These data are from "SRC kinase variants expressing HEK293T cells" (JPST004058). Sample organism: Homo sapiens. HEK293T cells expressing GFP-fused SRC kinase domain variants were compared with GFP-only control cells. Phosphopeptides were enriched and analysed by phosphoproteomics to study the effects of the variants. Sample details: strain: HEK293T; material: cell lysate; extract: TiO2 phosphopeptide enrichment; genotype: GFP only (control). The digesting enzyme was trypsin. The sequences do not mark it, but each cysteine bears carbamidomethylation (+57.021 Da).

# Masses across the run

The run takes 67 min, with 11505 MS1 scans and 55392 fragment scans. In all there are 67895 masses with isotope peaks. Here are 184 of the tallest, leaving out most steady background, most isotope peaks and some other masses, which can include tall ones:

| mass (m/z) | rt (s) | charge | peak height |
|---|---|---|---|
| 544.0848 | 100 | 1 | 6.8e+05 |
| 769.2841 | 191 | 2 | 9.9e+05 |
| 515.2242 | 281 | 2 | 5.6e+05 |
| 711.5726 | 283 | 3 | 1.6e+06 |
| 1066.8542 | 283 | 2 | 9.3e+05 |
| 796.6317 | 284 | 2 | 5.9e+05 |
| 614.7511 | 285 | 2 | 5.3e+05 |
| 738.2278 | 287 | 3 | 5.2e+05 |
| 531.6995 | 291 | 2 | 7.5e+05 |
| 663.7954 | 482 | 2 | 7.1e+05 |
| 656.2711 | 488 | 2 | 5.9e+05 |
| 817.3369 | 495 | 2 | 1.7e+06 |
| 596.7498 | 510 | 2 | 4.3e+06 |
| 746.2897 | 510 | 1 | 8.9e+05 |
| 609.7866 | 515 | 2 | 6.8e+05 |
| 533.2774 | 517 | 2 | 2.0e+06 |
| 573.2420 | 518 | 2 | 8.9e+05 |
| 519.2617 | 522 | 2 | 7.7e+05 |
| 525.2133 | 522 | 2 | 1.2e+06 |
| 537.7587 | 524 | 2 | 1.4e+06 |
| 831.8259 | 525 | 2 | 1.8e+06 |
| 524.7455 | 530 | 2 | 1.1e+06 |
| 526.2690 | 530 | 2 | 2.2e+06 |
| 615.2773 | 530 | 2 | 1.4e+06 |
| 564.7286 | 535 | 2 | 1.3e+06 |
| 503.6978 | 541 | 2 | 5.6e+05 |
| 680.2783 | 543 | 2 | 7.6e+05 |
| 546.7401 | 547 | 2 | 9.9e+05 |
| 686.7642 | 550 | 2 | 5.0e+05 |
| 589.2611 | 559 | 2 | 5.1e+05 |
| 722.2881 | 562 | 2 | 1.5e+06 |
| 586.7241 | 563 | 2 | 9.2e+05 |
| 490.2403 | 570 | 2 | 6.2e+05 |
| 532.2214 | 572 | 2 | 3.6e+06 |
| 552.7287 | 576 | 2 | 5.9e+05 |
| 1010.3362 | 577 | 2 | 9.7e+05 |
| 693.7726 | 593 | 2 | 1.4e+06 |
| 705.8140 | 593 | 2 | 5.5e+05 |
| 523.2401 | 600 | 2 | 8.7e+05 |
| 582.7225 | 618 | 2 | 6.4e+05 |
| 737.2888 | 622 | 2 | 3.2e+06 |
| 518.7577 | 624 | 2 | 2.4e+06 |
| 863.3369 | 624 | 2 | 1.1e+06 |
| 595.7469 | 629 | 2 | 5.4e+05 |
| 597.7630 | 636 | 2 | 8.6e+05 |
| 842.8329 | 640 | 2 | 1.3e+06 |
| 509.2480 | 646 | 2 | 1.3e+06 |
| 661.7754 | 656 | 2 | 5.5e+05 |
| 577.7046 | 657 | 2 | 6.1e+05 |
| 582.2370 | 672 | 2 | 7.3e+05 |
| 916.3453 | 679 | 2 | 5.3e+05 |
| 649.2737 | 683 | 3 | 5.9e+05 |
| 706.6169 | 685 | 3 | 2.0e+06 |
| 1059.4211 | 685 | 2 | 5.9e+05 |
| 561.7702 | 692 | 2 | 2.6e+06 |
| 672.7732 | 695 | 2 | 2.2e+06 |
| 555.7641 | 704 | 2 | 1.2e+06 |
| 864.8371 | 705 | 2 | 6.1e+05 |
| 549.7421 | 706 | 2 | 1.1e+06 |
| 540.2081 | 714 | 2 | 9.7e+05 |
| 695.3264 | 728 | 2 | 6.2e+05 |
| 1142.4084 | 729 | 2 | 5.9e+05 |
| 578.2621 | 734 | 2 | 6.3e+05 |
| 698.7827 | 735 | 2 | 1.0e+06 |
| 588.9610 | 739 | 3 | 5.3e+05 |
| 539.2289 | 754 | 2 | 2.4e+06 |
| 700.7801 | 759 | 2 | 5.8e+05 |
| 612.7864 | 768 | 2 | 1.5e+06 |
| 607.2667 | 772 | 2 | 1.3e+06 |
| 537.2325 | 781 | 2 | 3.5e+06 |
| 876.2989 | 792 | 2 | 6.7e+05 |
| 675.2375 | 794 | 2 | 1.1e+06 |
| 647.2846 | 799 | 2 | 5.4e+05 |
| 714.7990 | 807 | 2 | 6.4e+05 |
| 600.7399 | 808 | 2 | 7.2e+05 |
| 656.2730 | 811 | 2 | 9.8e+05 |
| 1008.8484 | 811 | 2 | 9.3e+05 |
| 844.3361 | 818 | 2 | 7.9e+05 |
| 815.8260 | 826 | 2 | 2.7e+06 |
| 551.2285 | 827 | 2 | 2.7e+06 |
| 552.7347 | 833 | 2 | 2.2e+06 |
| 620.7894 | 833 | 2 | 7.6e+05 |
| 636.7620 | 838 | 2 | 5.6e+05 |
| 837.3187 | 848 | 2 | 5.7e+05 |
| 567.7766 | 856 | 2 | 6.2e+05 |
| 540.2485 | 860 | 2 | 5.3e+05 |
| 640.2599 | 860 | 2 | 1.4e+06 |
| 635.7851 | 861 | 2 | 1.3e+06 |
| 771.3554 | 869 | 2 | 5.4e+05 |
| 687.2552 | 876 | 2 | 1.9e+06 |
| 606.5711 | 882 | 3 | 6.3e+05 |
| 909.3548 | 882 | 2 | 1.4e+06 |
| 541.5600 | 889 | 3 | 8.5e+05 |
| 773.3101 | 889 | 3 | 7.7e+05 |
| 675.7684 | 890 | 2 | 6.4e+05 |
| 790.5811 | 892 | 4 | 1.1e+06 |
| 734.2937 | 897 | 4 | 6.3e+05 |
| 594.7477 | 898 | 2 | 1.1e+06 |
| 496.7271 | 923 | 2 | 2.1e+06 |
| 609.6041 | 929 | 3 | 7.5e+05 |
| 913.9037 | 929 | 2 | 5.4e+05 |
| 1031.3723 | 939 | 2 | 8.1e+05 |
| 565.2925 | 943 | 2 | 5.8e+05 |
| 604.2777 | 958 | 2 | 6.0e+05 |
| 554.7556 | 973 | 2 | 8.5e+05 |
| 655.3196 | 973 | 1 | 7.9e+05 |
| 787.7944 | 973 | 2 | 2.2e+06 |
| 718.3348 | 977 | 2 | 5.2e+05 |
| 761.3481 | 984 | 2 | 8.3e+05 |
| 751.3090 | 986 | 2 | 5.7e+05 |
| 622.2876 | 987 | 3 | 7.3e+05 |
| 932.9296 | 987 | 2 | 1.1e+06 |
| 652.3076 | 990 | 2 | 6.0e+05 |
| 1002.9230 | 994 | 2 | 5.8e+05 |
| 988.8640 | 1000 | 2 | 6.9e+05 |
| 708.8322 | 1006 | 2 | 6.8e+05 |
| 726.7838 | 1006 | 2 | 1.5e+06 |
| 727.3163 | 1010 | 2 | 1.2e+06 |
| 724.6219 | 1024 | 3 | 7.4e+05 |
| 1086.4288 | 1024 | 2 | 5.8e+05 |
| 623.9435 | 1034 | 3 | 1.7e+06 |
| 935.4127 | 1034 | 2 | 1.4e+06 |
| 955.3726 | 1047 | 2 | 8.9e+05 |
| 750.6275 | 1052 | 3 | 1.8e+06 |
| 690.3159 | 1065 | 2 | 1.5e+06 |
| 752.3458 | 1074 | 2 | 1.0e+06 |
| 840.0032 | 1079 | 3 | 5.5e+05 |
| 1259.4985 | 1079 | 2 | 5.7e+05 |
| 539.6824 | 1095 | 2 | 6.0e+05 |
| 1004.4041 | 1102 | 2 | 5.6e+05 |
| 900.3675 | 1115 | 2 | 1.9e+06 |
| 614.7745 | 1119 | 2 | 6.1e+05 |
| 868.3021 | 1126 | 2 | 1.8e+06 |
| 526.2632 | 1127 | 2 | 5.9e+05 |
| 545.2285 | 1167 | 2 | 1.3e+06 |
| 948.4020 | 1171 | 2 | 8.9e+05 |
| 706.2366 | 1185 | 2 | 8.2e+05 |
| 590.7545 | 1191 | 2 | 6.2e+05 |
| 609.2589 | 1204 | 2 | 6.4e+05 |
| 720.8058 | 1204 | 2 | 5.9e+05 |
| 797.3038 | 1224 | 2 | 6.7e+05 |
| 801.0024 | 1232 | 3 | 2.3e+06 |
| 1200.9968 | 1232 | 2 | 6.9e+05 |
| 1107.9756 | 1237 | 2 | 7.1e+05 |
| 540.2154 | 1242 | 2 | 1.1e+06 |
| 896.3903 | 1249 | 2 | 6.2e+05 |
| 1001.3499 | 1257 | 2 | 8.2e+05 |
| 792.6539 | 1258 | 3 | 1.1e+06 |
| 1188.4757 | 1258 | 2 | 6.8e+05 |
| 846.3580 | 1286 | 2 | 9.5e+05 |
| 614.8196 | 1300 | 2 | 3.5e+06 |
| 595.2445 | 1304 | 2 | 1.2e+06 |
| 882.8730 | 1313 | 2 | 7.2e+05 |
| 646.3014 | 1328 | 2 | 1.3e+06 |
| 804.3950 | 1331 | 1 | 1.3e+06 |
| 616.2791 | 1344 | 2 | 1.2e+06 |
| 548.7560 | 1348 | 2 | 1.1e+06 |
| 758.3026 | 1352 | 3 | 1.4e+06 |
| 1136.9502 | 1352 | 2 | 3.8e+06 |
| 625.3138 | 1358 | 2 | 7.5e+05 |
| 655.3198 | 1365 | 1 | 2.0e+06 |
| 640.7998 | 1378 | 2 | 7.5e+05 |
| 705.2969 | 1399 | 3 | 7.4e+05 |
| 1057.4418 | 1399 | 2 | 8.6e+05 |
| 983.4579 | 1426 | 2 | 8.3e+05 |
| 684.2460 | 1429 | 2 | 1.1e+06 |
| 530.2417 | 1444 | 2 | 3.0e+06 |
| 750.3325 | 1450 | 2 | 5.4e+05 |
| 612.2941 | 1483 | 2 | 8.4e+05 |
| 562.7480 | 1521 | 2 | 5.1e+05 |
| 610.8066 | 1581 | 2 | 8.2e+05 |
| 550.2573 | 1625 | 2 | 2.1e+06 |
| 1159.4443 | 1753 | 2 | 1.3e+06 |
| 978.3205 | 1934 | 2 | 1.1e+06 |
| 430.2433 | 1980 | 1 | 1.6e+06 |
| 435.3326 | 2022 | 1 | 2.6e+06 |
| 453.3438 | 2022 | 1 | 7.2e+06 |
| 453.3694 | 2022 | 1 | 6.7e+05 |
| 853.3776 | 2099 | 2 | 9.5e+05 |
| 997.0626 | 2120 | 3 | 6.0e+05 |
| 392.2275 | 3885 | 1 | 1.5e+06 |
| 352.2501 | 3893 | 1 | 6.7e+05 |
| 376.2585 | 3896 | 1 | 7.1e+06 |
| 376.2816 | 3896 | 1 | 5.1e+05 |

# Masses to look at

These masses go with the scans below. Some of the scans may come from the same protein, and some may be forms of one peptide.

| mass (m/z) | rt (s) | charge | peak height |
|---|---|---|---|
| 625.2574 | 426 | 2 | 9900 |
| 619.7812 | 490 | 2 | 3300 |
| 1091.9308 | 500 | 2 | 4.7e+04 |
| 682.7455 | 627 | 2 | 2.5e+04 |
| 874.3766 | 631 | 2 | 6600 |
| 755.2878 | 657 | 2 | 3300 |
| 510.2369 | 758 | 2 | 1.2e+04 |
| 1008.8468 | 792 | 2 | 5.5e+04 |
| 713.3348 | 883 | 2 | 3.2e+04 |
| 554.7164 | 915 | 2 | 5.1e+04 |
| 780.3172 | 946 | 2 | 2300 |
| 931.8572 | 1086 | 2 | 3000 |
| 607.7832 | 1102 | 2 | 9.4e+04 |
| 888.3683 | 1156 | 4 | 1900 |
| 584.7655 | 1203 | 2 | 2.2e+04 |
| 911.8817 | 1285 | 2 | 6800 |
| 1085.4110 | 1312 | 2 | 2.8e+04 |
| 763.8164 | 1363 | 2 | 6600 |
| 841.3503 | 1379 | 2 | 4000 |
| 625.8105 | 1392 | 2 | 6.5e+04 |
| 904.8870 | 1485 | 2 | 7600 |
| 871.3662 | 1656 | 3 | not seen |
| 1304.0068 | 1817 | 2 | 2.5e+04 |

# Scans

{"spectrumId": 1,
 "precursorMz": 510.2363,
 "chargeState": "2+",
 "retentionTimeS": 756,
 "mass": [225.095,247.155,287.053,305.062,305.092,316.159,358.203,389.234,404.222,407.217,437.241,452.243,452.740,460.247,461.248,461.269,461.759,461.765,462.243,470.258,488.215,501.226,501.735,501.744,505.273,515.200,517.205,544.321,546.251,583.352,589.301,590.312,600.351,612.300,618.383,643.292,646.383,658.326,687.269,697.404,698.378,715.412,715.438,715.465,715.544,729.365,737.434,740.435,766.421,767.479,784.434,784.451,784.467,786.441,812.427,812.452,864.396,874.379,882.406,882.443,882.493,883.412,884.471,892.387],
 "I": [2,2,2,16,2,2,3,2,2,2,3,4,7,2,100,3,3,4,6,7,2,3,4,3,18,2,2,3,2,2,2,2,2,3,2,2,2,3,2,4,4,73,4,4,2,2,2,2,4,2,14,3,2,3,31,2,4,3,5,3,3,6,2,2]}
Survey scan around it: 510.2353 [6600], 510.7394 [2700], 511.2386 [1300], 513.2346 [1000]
Rank 1: HS[Phospho]PLTASAR 0.99
Protein: Histone-lysine N-methyltransferase, H3 lysine-79 specific (DOT1L, Q8TEK3)
Fragment matches:
287.053	b2-H2O
305.062	b2
316.159	y3-NH3
358.203	y7²⁺
404.222	y4
461.248	p-H3PO4²⁺
470.258	internal PLTAS
501.226	p-H2O²⁺
505.273	y5
515.200	b4
589.301	b6-H3PO4
600.351	y6-H2O
697.404	y7-H2O
698.378	y7-NH3
715.412	y7
784.434	y8-H3PO4
864.396	y8-H2O
882.406	y8

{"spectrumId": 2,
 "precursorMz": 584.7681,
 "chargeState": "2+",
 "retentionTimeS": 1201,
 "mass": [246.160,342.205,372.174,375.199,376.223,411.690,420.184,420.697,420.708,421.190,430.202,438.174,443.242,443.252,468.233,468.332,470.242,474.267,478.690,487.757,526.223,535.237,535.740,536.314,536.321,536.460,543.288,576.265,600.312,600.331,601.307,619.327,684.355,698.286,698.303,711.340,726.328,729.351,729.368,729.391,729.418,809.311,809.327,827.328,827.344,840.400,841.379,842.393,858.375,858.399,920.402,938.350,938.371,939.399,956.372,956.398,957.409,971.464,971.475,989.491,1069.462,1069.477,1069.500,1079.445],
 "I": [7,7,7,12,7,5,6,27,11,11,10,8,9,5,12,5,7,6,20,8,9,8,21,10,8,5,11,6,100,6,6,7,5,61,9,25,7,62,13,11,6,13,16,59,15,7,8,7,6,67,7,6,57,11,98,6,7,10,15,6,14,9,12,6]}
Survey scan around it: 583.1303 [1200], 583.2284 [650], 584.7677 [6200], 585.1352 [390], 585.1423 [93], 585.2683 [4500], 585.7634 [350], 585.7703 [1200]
Rank 1: VLEEGS[Phospho]VEAR 0.99
Protein: Coiled-coil domain-containing protein 124 (CCDC124, Q96CT7)
Fragment matches:
246.160	y2
342.205	b3
372.174	internal LEE
375.199	y3
474.267	y4
478.690	y8²⁺
526.223	y9-H2O²⁺
535.237	y9²⁺
543.288	y5-H3PO4
600.312	y6-H3PO4
698.286	y6
729.351	y7-H3PO4
809.327	y7-H2O
827.328	y7
858.399	y8-H3PO4
938.371	y8-H2O
956.372	y8
971.475	y9-H3PO4
1069.462	y9

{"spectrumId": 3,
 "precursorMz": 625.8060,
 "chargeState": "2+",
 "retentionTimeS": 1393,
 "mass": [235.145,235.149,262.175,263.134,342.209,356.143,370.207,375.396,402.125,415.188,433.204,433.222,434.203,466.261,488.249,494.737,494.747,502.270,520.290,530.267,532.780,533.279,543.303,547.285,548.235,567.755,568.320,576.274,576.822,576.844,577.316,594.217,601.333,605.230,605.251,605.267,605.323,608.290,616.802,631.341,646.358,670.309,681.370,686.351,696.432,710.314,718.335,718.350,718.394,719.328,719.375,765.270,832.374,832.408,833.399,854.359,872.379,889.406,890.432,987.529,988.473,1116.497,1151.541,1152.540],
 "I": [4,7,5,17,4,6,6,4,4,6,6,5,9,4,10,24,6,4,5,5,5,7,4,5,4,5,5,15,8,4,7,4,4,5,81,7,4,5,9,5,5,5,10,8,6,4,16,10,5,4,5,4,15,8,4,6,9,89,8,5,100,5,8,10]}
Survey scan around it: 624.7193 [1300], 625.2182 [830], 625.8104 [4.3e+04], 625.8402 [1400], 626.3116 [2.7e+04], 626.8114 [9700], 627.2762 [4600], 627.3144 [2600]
Rank 1: TSAQAASSQSANK 0.35
Protein: Transmembrane protein 131 (TMEM131, Q92545), if the peptide is right
Fragment matches:
530.267	b6
547.285	y5
616.802	p-H2O²⁺
832.374	b9

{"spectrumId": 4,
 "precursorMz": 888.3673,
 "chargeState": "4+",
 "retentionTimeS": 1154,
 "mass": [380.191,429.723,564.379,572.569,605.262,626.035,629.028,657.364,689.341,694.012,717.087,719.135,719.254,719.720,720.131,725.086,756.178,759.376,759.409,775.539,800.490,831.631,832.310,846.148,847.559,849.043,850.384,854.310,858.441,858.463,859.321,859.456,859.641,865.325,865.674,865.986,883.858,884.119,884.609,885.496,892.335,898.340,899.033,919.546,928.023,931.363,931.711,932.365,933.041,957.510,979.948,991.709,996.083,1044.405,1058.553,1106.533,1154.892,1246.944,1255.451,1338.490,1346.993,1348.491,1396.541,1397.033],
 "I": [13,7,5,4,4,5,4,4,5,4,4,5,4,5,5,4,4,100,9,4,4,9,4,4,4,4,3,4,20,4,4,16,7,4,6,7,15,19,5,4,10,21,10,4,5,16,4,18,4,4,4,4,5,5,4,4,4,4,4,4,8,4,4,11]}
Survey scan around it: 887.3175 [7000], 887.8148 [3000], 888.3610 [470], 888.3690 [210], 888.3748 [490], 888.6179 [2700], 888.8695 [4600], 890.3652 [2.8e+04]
Rank 1: S[Phospho]SSQRS[Phospho]PSPGPNHTSNSS[Phospho]NASNATVVPQNSSAR 0.05; S[Phospho]SSQRS[Phospho]PSPGPNHTSNS[Phospho]SNASNATVVPQNSSAR 0.05; S[Phospho]SSQRSPS[Phospho]PGPNHTSNSS[Phospho]NASNATVVPQNSSAR 0.05; S[Phospho]SSQRSPS[Phospho]PGPNHTSNS[Phospho]SNASNATVVPQNSSAR 0.05
These differ only in where the modification sits.
Protein: WW domain-containing adapter protein with coiled-coil (WAC, Q9BTA9), if the peptide is right
Fragment matches, taking the likeliest candidate:
380.191	y7²⁺
429.723	y8²⁺
759.376	y7
831.631	b23³⁺
858.441	y8
865.325	b24³⁺
883.858	p-H2O⁴⁺
884.119	p-NH3⁴⁺
898.340	b25³⁺
931.363	b26³⁺
957.510	y9
1044.405	b29³⁺
1058.553	y10
1246.944	b23²⁺
1338.490	b25-NH3²⁺
1346.993	b25²⁺
1396.541	b26²⁺
1397.033	b26²⁺ 13C

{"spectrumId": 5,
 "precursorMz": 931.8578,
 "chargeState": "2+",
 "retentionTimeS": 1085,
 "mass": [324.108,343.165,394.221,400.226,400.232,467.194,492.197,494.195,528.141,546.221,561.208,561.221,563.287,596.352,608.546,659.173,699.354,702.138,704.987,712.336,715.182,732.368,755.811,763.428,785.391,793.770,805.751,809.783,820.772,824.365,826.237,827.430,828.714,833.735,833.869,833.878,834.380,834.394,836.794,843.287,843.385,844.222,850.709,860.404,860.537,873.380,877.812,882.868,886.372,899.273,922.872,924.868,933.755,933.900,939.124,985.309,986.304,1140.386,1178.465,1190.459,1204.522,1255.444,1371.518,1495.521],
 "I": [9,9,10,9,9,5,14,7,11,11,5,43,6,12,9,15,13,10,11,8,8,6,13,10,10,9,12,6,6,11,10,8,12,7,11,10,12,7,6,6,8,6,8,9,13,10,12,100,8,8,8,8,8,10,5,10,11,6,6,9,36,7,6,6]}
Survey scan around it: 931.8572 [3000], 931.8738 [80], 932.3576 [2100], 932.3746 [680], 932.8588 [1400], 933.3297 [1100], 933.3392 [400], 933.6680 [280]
Rank 1: RS[Phospho]PAS[Phospho]PSCPS[Phospho]PVPQR 0.90
Protein: TANK-binding kinase 1-binding protein 1 (TBKBP1, A7MCY6)
Fragment matches:
324.108	b2
394.221	b4-H3PO4
400.232	y3
492.197	b4
561.221	b5-H3PO4
596.352	y5
843.287	b7
843.385	y7-NH3
860.404	y7
882.868	p-H3PO4²⁺
985.309	b8-H2O
986.304	b8-H2O 13C
1204.522	y10
1371.518	y11

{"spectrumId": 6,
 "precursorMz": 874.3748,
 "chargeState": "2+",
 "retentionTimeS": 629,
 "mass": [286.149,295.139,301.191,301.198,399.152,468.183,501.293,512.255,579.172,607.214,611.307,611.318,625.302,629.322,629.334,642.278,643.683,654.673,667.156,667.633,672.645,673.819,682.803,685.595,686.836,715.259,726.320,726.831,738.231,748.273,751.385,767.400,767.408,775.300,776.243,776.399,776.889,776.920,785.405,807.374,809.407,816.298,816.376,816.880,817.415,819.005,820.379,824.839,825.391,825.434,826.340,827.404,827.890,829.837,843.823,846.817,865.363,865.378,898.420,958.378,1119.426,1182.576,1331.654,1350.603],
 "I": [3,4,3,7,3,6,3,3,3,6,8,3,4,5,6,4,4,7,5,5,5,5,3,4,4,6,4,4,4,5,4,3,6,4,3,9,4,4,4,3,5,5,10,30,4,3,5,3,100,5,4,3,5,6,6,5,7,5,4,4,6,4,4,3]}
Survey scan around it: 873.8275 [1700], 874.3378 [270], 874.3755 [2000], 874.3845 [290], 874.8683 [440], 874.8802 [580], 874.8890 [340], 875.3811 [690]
Rank 1: VVSQSQPGS[Phospho]RSSS[Phospho]PGK 0.30; VVSQSQPGSRSS[Phospho]S[Phospho]PGK 0.30; VVSQSQPGSRS[Phospho]SS[Phospho]PGK 0.25
These differ only in where the modification sits.
Protein: Isoform 4 of CLIP-associating protein 1 (CLASP1, Q7Z460-4)
Fragment matches, taking the likeliest candidate:
301.191	y3
468.183	y4
611.318	b6-H2O
629.322	b6
682.803	y13-H3PO4²⁺
726.320	y14-H3PO4²⁺
775.300	y14²⁺
824.839	y15²⁺
825.391	p-H3PO4²⁺
865.363	p-H2O²⁺
1119.426	y10
1182.576	b12-H3PO4

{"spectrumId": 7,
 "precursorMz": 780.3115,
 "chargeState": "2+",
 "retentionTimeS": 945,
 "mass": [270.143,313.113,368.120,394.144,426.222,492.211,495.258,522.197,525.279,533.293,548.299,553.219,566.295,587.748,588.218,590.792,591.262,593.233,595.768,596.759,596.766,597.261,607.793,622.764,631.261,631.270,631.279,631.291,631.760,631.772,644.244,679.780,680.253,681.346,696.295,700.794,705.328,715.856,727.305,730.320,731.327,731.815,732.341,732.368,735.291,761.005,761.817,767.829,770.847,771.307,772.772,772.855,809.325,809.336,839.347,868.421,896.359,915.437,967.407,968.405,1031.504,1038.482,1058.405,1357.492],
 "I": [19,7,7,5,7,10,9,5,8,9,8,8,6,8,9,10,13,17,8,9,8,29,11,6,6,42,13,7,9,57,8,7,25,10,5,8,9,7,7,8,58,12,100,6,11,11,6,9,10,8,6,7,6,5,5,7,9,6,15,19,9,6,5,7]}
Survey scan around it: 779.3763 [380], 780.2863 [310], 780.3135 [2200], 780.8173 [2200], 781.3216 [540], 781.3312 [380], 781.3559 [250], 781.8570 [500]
Rank 1: SLS[Phospho]PGAASSSSGDGDGK 0.90
Protein: Zinc finger protein AEBP2 (AEBP2, Q6ZN18)
Fragment matches:
270.143	b3-H3PO4
368.120	b3
495.258	b6-H3PO4
522.197	b5
566.295	b7-H3PO4
587.748	y14-H2O²⁺
593.233	b6
596.759	y14²⁺
631.270	y15-H3PO4²⁺
680.253	y15²⁺
731.327	p-H3PO4²⁺
771.307	p-H2O²⁺
809.325	y9
896.359	y10
967.407	y11

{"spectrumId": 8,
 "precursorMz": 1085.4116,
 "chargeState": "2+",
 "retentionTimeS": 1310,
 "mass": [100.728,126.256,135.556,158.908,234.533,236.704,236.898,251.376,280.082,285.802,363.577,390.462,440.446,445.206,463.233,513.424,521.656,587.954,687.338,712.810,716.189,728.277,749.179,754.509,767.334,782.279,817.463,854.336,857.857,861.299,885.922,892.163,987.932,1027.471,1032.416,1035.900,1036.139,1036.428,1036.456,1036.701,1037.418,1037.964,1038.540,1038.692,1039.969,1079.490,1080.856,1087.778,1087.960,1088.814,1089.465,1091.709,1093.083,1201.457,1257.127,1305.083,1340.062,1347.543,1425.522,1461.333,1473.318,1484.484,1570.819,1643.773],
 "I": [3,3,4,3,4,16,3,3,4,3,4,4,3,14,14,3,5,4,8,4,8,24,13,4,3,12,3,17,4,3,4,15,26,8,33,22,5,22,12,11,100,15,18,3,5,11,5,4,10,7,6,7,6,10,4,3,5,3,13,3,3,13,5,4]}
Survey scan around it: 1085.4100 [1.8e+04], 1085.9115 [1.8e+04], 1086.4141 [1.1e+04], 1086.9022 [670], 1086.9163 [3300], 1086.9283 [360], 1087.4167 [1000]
Rank 1: KDSNELS[Phospho]DSAGEEDS[Phospho]ADLK 0.60; KDSNELS[Phospho]DS[Phospho]AGEEDSADLK 0.25; KDSNELSDS[Phospho]AGEEDS[Phospho]ADLK 0.05
These differ only in where the modification sits.
Protein: ATPase MORC2 (MORC2, Q9Y6X9)
Fragment matches, taking the likeliest candidate:
445.206	b4
687.338	b6
728.277	y6
854.336	b7
1036.428	p-H3PO4²⁺
1201.457	y11
1425.522	b13-NH3

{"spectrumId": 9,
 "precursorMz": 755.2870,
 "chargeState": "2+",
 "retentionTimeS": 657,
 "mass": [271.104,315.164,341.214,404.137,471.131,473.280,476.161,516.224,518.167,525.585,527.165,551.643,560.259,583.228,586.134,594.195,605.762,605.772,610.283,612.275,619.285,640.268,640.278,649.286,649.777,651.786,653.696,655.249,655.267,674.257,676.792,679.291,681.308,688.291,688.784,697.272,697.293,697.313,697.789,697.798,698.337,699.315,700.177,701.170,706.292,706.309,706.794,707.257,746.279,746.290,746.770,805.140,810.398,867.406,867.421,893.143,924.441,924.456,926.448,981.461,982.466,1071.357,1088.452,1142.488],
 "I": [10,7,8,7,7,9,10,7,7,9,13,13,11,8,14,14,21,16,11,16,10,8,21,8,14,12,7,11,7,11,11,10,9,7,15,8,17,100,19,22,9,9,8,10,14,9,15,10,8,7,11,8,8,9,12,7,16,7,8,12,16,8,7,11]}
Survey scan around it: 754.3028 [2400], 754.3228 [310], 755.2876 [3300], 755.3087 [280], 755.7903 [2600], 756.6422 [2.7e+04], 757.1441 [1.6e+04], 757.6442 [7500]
Rank 1: NSS[Phospho]CGGGISSSSSSR 0.75; NS[Phospho]SCGGGISSSSSSR 0.25
These differ only in where the modification sits.
Protein: Oxysterol-binding protein-related protein 11 (OSBPL11, Q9BXB4)
Fragment matches, taking the likeliest candidate:
271.104	b3-H3PO4
586.134	b5
605.762	y13-H3PO4²⁺
610.283	y6
697.313	y7
700.177	b7
706.292	p-H3PO4²⁺
706.794	p-H3PO4²⁺ 13C
746.279	p-H2O²⁺
746.770	p-NH3²⁺
810.398	y8
867.421	y9
924.441	y10
981.461	y11

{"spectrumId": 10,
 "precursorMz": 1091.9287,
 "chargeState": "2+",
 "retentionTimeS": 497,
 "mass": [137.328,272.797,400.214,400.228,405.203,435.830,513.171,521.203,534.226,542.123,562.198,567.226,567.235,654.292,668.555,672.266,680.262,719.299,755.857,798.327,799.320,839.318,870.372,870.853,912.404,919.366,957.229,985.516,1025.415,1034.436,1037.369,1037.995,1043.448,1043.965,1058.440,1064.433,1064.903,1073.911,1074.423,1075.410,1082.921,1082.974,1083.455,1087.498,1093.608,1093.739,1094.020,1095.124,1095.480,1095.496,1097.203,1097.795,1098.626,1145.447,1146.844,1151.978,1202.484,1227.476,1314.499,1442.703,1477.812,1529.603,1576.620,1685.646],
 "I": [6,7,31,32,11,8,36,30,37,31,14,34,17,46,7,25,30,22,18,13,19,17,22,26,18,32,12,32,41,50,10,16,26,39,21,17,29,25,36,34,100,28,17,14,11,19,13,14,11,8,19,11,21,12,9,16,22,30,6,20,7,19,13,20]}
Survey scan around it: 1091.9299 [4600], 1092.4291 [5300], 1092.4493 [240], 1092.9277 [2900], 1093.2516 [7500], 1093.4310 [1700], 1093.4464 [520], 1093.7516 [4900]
Rank 1: SSGNSSSSGSGSGSTSAGSSS[Phospho]PGAR 0.75; SSGNSSSSGSGSGSTSAGSS[Phospho]SPGAR 0.05
These differ only in where the modification sits.
Protein: Aspartyl/asparaginyl beta-hydroxylase (ASPH, Q12797)
Fragment matches, taking the likeliest candidate:
400.228	y4
567.226	y5
798.327	y8
870.372	y21-H3PO4²⁺
919.366	y21²⁺
1082.921	p-H2O²⁺
1227.476	b15
1314.499	b16
1529.603	b19
1576.620	y18
1685.646	b21-H3PO4

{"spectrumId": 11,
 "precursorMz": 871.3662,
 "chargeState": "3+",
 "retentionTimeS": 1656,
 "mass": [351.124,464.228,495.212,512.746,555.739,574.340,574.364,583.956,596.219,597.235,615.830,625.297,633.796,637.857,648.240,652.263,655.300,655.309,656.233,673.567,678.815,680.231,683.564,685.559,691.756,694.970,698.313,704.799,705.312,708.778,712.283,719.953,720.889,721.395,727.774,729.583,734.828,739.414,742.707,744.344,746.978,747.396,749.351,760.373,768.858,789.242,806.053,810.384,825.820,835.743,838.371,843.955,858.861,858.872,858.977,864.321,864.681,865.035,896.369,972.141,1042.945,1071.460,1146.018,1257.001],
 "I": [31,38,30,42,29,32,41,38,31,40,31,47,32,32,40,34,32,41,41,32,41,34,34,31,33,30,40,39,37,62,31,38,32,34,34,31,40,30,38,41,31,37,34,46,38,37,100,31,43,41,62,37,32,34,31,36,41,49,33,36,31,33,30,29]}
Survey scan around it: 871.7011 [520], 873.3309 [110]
Rank 1: SHISETPLDSES[Phospho]PQQAEVS[Phospho]PDAK 0.35; SHISETPLDS[Phospho]ESPQQAEVS[Phospho]PDAK 0.20
These differ only in where the modification sits.
Protein: Very large A-kinase anchor protein (CRYBG3, Q68DQ2), if the peptide is right
Fragment matches, taking the likeliest candidate:
597.235	y5
655.309	b6
708.778	y12²⁺
858.861	b15²⁺
896.369	y8
1042.945	b19-H3PO4²⁺

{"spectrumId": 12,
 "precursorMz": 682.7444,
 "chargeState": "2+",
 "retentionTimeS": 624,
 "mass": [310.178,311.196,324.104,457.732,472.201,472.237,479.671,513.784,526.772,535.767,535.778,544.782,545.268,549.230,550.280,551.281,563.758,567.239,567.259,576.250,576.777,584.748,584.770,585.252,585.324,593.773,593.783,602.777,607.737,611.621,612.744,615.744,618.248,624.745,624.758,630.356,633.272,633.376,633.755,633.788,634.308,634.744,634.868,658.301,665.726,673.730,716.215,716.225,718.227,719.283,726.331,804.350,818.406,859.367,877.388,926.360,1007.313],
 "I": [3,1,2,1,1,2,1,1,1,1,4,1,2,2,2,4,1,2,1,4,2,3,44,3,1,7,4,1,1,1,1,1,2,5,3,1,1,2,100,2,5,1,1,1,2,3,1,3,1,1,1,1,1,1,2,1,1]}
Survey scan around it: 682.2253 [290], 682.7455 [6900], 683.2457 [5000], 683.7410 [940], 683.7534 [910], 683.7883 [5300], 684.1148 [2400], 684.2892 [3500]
Rank 1: S[Phospho]RS[Phospho]RS[Phospho]PGSYK 0.40
Protein: Corepressor interacting with RBPJ 1 (CIR1, Q86X95), if the peptide is right
Fragment matches:
310.178	y2
324.104	b2
472.201	y8-H3PO4²⁺
549.230	b4-H3PO4
551.281	y5
633.755	p-H3PO4²⁺
673.730	p-H2O²⁺
716.225	b5-H3PO4

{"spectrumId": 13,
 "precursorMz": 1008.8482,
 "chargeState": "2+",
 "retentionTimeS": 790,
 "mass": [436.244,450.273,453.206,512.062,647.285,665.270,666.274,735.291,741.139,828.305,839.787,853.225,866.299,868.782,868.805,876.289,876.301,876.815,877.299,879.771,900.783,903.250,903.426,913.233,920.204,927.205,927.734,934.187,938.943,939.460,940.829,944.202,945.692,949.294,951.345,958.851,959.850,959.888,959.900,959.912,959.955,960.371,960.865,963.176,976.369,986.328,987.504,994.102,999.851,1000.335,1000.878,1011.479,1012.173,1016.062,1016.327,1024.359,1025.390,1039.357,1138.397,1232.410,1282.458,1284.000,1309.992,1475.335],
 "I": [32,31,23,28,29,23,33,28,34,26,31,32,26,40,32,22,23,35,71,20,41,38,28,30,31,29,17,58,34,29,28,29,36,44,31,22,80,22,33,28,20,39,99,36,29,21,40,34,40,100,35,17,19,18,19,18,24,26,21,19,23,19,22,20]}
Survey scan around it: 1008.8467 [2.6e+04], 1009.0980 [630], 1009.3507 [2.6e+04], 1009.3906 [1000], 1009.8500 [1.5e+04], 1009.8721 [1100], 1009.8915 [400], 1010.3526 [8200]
Rank 1: HSLDS[Phospho]DEEEDDDDGGSSK 0.55; HS[Phospho]LDSDEEEDDDDGGSSK 0.05
These differ only in where the modification sits.
Protein: CD2 antigen cytoplasmic tail-binding protein 2 (CD2BP2, O95400), if the peptide is right
Fragment matches, taking the likeliest candidate:
453.206	b4
665.270	y7
959.850	p-H3PO4²⁺
999.851	p-H2O²⁺
1000.335	p-NH3²⁺
1024.359	y10
1282.458	y12

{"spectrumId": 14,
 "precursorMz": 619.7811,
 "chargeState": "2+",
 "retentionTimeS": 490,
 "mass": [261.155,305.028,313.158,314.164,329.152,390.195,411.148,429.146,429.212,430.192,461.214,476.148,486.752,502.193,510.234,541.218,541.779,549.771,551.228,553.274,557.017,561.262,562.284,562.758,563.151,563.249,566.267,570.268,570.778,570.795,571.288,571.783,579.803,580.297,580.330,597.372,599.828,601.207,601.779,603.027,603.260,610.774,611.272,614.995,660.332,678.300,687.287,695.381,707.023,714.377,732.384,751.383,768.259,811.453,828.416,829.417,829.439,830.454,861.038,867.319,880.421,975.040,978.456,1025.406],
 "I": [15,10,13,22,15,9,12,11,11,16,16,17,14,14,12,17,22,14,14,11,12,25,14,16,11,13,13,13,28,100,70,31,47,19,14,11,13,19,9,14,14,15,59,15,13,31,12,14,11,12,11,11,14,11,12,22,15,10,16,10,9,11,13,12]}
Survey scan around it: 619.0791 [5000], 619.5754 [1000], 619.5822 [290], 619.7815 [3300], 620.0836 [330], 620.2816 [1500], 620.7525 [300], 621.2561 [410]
Rank 1: SRS[Phospho]PAVNGENK 0.85; S[Phospho]RSPAVNGENK 0.15
These differ only in where the modification sits.
Protein: Inactive histone-lysine N-methyltransferase 2E (KMT2E, Q8IZD2)
Fragment matches, taking the likeliest candidate:
261.155	y2
313.158	b3-H3PO4
390.195	y3
429.212	y4-H2O
430.192	y4-NH3
561.262	y5
570.795	p-H3PO4²⁺
580.330	b6-H3PO4
610.774	p-H2O²⁺
611.272	p-NH3²⁺
660.332	y6
678.300	b6
751.383	b8-H3PO4
828.416	y8
880.421	b9-H3PO4

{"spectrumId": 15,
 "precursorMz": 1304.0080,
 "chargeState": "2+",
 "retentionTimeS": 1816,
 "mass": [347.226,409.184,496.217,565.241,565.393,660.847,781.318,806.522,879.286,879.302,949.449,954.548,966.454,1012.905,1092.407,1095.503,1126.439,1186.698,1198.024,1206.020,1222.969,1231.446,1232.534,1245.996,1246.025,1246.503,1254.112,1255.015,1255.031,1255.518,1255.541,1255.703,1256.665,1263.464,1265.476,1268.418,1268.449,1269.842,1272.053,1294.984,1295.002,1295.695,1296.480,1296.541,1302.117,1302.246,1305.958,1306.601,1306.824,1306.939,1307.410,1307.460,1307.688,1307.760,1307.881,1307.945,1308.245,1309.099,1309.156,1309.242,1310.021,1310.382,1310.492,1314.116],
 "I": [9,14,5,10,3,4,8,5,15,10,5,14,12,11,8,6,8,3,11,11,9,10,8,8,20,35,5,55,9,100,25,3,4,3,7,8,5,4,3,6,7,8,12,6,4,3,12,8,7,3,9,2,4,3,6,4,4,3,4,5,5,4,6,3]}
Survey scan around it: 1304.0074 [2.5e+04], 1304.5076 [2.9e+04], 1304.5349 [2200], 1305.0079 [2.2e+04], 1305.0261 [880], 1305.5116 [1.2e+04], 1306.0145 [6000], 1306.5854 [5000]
Rank 1: KLS[Phospho]SS[Phospho]SEPYEEDEFNDDQSIK 0.35; KLSS[Phospho]S[Phospho]SEPYEEDEFNDDQSIK 0.20; KLS[Phospho]SSS[Phospho]EPYEEDEFNDDQSIK 0.15; KLS[Phospho]S[Phospho]SSEPYEEDEFNDDQSIK 0.10
These differ only in where the modification sits.
Protein: SWI/SNF-related matrix-associated actin-dependent regulator of chromatin subfamily A containing DEAD/H box 1 (SMARCAD1, Q9H4L7), if the peptide is right
Fragment matches, taking the likeliest candidate:
347.226	y3
409.184	b3
496.217	b4
565.241	b5-H3PO4
781.318	b7-H3PO4
879.286	b7
966.454	y8
1095.503	y9
1231.446	y20-NH3²⁺
1255.015	p-H3PO4²⁺
1255.518	p-H3PO4²⁺ 13C
1268.449	b10
1295.002	p-H2O²⁺

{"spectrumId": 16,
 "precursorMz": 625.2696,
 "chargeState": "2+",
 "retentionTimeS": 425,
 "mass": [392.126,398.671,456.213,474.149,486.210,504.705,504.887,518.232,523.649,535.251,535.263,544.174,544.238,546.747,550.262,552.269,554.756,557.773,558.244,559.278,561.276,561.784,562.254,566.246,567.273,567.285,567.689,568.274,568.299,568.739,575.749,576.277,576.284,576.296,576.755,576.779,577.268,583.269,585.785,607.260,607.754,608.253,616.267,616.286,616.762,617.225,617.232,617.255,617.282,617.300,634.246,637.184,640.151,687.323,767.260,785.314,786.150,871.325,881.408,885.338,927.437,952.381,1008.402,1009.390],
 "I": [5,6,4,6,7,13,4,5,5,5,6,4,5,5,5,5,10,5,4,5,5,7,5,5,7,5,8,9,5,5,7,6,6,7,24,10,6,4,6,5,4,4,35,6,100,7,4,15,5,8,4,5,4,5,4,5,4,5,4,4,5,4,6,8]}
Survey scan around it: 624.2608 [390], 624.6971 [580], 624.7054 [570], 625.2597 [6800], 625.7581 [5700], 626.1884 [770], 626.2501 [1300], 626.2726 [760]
Rank 1: QLHSS[Phospho]PGNSSR 0.50; QLHS[Phospho]SPGNSSR 0.35
These differ only in where the modification sits.
Protein: Beta/gamma crystallin domain-containing protein 1 (CRYBG1, Q9Y4K1)
Fragment matches, taking the likeliest candidate:
504.705	y9²⁺
535.263	b5-H3PO4
576.284	p-H3PO4²⁺
616.267	p-H2O²⁺
616.762	p-NH3²⁺
617.300	y6
767.260	y7-NH3
871.325	y8
1008.402	y9

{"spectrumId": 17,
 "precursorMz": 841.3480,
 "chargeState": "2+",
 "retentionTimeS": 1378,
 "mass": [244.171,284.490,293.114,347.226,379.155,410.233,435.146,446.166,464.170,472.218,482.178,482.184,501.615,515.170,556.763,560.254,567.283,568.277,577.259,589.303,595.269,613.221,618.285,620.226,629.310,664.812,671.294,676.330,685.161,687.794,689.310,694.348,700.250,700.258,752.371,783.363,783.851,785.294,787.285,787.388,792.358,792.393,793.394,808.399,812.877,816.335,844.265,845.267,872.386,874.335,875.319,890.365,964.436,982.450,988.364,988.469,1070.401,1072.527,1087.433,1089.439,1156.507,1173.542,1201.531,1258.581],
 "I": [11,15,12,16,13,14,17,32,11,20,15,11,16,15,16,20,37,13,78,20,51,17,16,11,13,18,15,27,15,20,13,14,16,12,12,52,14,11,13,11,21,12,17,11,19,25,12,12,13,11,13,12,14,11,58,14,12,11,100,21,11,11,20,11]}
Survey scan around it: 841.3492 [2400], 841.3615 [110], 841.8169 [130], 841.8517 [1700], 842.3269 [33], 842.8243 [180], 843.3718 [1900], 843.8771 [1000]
Rank 1: GSYSSIVNSSSSS[Phospho]DPK 0.60; GSYSSIVNSSSS[Phospho]SDPK 0.30
These differ only in where the modification sits.
Protein: Transmembrane protein 131 (TMEM131, Q92545)
Fragment matches, taking the likeliest candidate:
464.170	b5-H2O
482.184	b5
567.283	a6
577.259	b6-H2O
595.269	b6
613.221	y5
676.330	b7-H2O
687.794	y13²⁺
689.310	y7-H3PO4
694.348	b7
700.258	y6
787.285	y7
792.358	p-H3PO4²⁺
808.399	b8
874.335	y8
964.436	b10-H2O
982.450	b10
988.364	y9
1070.401	y10-NH3
1087.433	y10
1156.507	b12

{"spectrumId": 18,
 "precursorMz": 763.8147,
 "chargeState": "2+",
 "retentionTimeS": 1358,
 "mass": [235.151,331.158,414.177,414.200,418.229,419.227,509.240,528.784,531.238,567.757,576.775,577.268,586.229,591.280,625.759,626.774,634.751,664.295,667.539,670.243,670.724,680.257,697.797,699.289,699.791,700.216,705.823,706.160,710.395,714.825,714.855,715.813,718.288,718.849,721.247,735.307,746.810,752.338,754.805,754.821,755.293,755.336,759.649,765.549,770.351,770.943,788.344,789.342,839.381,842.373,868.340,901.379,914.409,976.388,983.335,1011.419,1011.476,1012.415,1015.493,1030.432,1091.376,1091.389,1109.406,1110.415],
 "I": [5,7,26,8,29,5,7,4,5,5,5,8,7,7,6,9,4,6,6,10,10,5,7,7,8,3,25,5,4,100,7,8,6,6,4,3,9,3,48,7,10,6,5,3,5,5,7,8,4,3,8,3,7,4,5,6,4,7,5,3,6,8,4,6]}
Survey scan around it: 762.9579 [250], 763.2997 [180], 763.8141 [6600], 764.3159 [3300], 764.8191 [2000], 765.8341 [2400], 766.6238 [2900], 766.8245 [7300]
Rank 1: EFHLNES[Phospho]GDPSSK 0.99
Protein: Protein SET (SET, Q01105) (or a close relative)
Fragment matches:
414.177	b3
418.229	y4
576.775	y11-H3PO4²⁺
625.759	y11²⁺
699.289	y12²⁺
699.791	y12²⁺ 13C
714.825	p-H3PO4²⁺
752.338	b6-H2O
754.805	p-H2O²⁺
755.293	p-NH3²⁺
770.351	b6
788.344	y8-H3PO4
839.381	b7-H3PO4
983.335	y9-NH3
1011.419	b9-H3PO4
1012.415	b9-H3PO4 13C
1091.389	b9-H2O
1109.406	b9

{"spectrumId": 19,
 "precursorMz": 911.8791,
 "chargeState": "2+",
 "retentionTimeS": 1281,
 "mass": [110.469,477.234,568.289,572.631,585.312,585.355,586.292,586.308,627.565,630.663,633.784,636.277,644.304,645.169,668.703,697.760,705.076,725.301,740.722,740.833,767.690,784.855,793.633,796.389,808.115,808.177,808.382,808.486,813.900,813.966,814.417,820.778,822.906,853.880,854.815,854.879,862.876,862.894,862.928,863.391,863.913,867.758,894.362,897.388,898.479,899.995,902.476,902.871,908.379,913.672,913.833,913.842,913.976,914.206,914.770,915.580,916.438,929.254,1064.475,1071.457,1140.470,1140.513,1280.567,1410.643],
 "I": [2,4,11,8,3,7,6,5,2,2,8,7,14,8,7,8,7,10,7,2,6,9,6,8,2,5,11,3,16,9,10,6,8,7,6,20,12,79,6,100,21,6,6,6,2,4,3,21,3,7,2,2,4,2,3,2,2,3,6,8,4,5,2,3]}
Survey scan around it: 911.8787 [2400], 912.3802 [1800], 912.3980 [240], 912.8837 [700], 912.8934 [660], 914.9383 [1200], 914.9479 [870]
Rank 1: FLES[Phospho]PSRSSS[Phospho]PANQR 0.60; FLESPS[Phospho]RSSS[Phospho]PANQR 0.10
These differ only in where the modification sits.
Protein: YEATS domain-containing protein 2 (YEATS2, Q9ULM3), if the peptide is right
Fragment matches, taking the likeliest candidate:
568.289	y5-NH3
585.312	y5
633.784	y11²⁺
862.894	p-H3PO4²⁺
863.391	p-H3PO4²⁺ 13C
897.388	b7
902.871	p-H2O²⁺
908.379	y8-H2O
1064.475	y9-H2O
1071.457	b9
1140.470	b10-H3PO4

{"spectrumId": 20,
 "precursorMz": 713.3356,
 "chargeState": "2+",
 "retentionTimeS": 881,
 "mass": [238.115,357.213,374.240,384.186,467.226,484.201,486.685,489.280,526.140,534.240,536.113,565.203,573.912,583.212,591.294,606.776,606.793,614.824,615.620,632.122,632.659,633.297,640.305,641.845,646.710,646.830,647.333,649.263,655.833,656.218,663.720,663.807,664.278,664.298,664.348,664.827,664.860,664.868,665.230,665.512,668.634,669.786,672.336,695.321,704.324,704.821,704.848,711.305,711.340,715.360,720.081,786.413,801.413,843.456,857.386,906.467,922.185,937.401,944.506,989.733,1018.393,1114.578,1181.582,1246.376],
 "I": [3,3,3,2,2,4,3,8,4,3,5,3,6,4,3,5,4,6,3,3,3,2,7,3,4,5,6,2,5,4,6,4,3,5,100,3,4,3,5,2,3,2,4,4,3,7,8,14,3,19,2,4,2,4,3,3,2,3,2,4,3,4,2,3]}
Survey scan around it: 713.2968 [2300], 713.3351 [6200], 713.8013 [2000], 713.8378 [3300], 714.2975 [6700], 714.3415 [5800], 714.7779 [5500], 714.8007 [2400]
Rank 1: VNS[Phospho]TTKPEDGGLK 0.70; VNST[Phospho]TKPEDGGLK 0.30
These differ only in where the modification sits.
Protein: DDB1- and CUL4-associated factor 1 (DCAF1, Q9Y4B6)
Fragment matches, taking the likeliest candidate:
357.213	y4-NH3
374.240	y4
384.186	b4-H3PO4
565.203	b5-H2O
583.212	b5
591.294	b12-H3PO4²⁺
606.776	y11²⁺
663.807	y12²⁺
664.348	p-H3PO4²⁺
704.324	p-H2O²⁺
704.821	p-NH3²⁺
711.305	b6
715.360	y7
843.456	y8
937.401	b8
944.506	y9
1114.578	y11-H3PO4
1181.582	b12-H3PO4

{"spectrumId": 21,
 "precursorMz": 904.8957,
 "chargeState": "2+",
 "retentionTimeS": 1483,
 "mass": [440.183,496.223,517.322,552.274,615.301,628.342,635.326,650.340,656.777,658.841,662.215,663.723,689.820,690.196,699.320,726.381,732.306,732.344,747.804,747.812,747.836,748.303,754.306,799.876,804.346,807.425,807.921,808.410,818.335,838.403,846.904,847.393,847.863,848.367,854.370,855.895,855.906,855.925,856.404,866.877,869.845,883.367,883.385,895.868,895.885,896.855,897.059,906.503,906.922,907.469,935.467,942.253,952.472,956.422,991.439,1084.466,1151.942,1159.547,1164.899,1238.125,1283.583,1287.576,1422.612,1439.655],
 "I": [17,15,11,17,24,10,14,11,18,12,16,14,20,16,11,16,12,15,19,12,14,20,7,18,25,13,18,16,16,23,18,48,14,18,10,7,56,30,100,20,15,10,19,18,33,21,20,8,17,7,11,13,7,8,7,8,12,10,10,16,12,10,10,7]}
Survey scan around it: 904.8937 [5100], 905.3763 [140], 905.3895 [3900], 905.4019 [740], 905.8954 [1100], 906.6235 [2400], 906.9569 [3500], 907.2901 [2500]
Rank 1: NSLPAS[Phospho]PAHQLSSS[Phospho]PR 0.65; NSLPAS[Phospho]PAHQLSS[Phospho]SPR 0.15; NS[Phospho]LPASPAHQLSSS[Phospho]PR 0.10; NSLPAS[Phospho]PAHQLS[Phospho]SSPR 0.05
These differ only in where the modification sits.
Protein: Histone-lysine N-methyltransferase, H3 lysine-79 specific (DOT1L, Q8TEK3)
Fragment matches, taking the likeliest candidate:
496.223	y8²⁺
552.274	b6-H3PO4
628.342	y6-H3PO4
747.812	y13²⁺
804.346	y14²⁺
818.335	b8
847.863	y15²⁺
848.367	y15²⁺ 13C
854.370	y7
855.906	p-H3PO4²⁺
856.404	p-H3PO4²⁺ 13C
895.885	p-H2O²⁺
991.439	y8
1159.547	y10
1283.583	b12
1439.655	b14-H3PO4

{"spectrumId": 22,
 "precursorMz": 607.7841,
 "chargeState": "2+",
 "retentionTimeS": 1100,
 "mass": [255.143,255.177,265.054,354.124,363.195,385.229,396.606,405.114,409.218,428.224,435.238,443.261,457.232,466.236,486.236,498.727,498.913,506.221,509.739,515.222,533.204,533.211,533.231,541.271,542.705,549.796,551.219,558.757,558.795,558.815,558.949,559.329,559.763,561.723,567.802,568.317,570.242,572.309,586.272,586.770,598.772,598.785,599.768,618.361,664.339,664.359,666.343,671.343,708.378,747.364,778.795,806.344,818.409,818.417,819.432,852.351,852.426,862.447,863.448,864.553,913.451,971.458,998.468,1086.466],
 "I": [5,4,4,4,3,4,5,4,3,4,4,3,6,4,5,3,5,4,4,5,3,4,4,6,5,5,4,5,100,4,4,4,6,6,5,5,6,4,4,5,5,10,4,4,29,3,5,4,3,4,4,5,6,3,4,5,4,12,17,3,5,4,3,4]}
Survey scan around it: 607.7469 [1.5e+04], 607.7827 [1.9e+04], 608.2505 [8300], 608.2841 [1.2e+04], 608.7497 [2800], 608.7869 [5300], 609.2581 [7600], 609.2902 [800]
Rank 1: KGS[Phospho]PTPGFSTR 0.95
Protein: Protein FAM83H (FAM83H, Q6ZRV2)
Fragment matches:
255.143	b3-H3PO4
363.195	y3
466.236	y9-H3PO4²⁺
506.221	y9-H2O²⁺
515.222	y9²⁺
533.211	b5-H2O
551.219	b5
558.795	p-H3PO4²⁺
598.772	p-H2O²⁺
664.339	y6
747.364	y7-H2O
852.351	b8
862.447	y8
1086.466	y10

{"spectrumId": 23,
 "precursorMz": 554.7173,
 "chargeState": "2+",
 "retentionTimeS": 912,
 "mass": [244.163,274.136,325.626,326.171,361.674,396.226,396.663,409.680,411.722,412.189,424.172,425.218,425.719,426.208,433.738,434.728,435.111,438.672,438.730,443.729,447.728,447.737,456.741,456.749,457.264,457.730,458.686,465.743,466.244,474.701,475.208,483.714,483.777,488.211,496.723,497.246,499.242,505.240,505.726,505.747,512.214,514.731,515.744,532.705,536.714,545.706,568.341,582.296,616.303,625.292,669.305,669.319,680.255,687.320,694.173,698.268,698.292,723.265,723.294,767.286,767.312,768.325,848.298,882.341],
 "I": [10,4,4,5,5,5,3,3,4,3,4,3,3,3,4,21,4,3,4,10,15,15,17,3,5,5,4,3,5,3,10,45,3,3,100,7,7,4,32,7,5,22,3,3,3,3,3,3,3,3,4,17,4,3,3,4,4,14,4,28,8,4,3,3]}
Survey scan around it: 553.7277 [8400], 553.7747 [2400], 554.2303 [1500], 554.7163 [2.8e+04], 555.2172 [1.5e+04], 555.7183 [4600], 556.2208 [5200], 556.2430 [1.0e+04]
Rank 1: SRS[Phospho]WTS[Phospho]PK 0.50; S[Phospho]RSWTS[Phospho]PK 0.45
These differ only in where the modification sits.
Protein: Serine/arginine-rich splicing factor 10 (SRSF10, O75494)
Fragment matches, taking the likeliest candidate:
244.163	y2
499.242	b4-H3PO4
505.726	p-H3PO4²⁺
512.214	y4
545.706	p-H2O²⁺
680.255	b5-H2O
698.268	b5
698.292	y5
767.286	b6-H3PO4
767.312	y6-H3PO4

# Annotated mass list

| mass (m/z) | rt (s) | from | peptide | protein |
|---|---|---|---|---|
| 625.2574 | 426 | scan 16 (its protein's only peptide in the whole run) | QLHSS[Phospho]PGNSSR (site uncertain) | CRYBG1 (rests on one peptide) |
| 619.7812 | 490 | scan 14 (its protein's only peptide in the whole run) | SRS[Phospho]PAVNGENK (site uncertain) | KMT2E (rests on one peptide) |
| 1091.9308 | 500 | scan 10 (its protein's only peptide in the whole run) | SSGNSSSSGSGSGSTSAGSSS[Phospho]PGAR (site uncertain) | ASPH (rests on one peptide) |
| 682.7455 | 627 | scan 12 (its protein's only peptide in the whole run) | S[Phospho]RS[Phospho]RS[Phospho]PGSYK (only a guess) | CIR1, if the peptide is right (rests on one peptide) |
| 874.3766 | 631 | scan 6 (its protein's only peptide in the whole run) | VVSQSQPGS[Phospho]RSSS[Phospho]PGK (site uncertain) | CLASP1 (rests on one peptide) |
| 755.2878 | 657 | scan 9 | NSS[Phospho]CGGGISSSSSSR (site uncertain) | OSBPL11 |
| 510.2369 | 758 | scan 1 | HS[Phospho]PLTASAR | DOT1L |
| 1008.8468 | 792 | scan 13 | HSLDS[Phospho]DEEEDDDDGGSSK (uncertain) | CD2BP2, if the peptide is right |
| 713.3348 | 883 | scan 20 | VNS[Phospho]TTKPEDGGLK (site uncertain) | DCAF1 |
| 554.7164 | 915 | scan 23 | SRS[Phospho]WTS[Phospho]PK (site uncertain) | SRSF10 |
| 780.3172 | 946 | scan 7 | SLS[Phospho]PGAASSSSGDGDGK | AEBP2 |
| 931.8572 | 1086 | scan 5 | RS[Phospho]PAS[Phospho]PSCPS[Phospho]PVPQR | TBKBP1 |
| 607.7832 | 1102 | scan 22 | KGS[Phospho]PTPGFSTR | FAM83H |
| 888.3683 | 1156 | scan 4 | S[Phospho]SSQRS[Phospho]PSPGPNHTSNSS[Phospho]NASNATVVPQNSSAR (only a guess) | WAC, if the peptide is right |
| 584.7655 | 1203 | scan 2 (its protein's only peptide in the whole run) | VLEEGS[Phospho]VEAR | CCDC124 (rests on one peptide) |
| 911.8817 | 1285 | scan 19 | FLES[Phospho]PSRSSS[Phospho]PANQR (uncertain) | YEATS2, if the peptide is right |
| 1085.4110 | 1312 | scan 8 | KDSNELS[Phospho]DSAGEEDS[Phospho]ADLK (site uncertain) | MORC2 |
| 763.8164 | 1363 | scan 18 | EFHLNES[Phospho]GDPSSK | SET (or a close relative) |
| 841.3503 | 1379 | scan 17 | GSYSSIVNSSSSS[Phospho]DPK (site uncertain) | TMEM131 |
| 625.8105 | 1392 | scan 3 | TSAQAASSQSANK (only a guess) | TMEM131, if the peptide is right |
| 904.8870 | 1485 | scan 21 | NSLPAS[Phospho]PAHQLSSS[Phospho]PR (site uncertain) | DOT1L |
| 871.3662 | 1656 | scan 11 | SHISETPLDSES[Phospho]PQQAEVS[Phospho]PDAK (only a guess) | CRYBG3, if the peptide is right |
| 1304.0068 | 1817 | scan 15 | KLS[Phospho]SS[Phospho]SEPYEEDEFNDDQSIK (only a guess) | SMARCAD1, if the peptide is right |

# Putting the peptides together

- Scans 1 and 21: 2 peptides of Histone-lysine N-methyltransferase, H3 lysine-79 specific (DOT1L, Q8TEK3). These scans cover residues 996-1011 and 1064-1072 of its 1537 residues.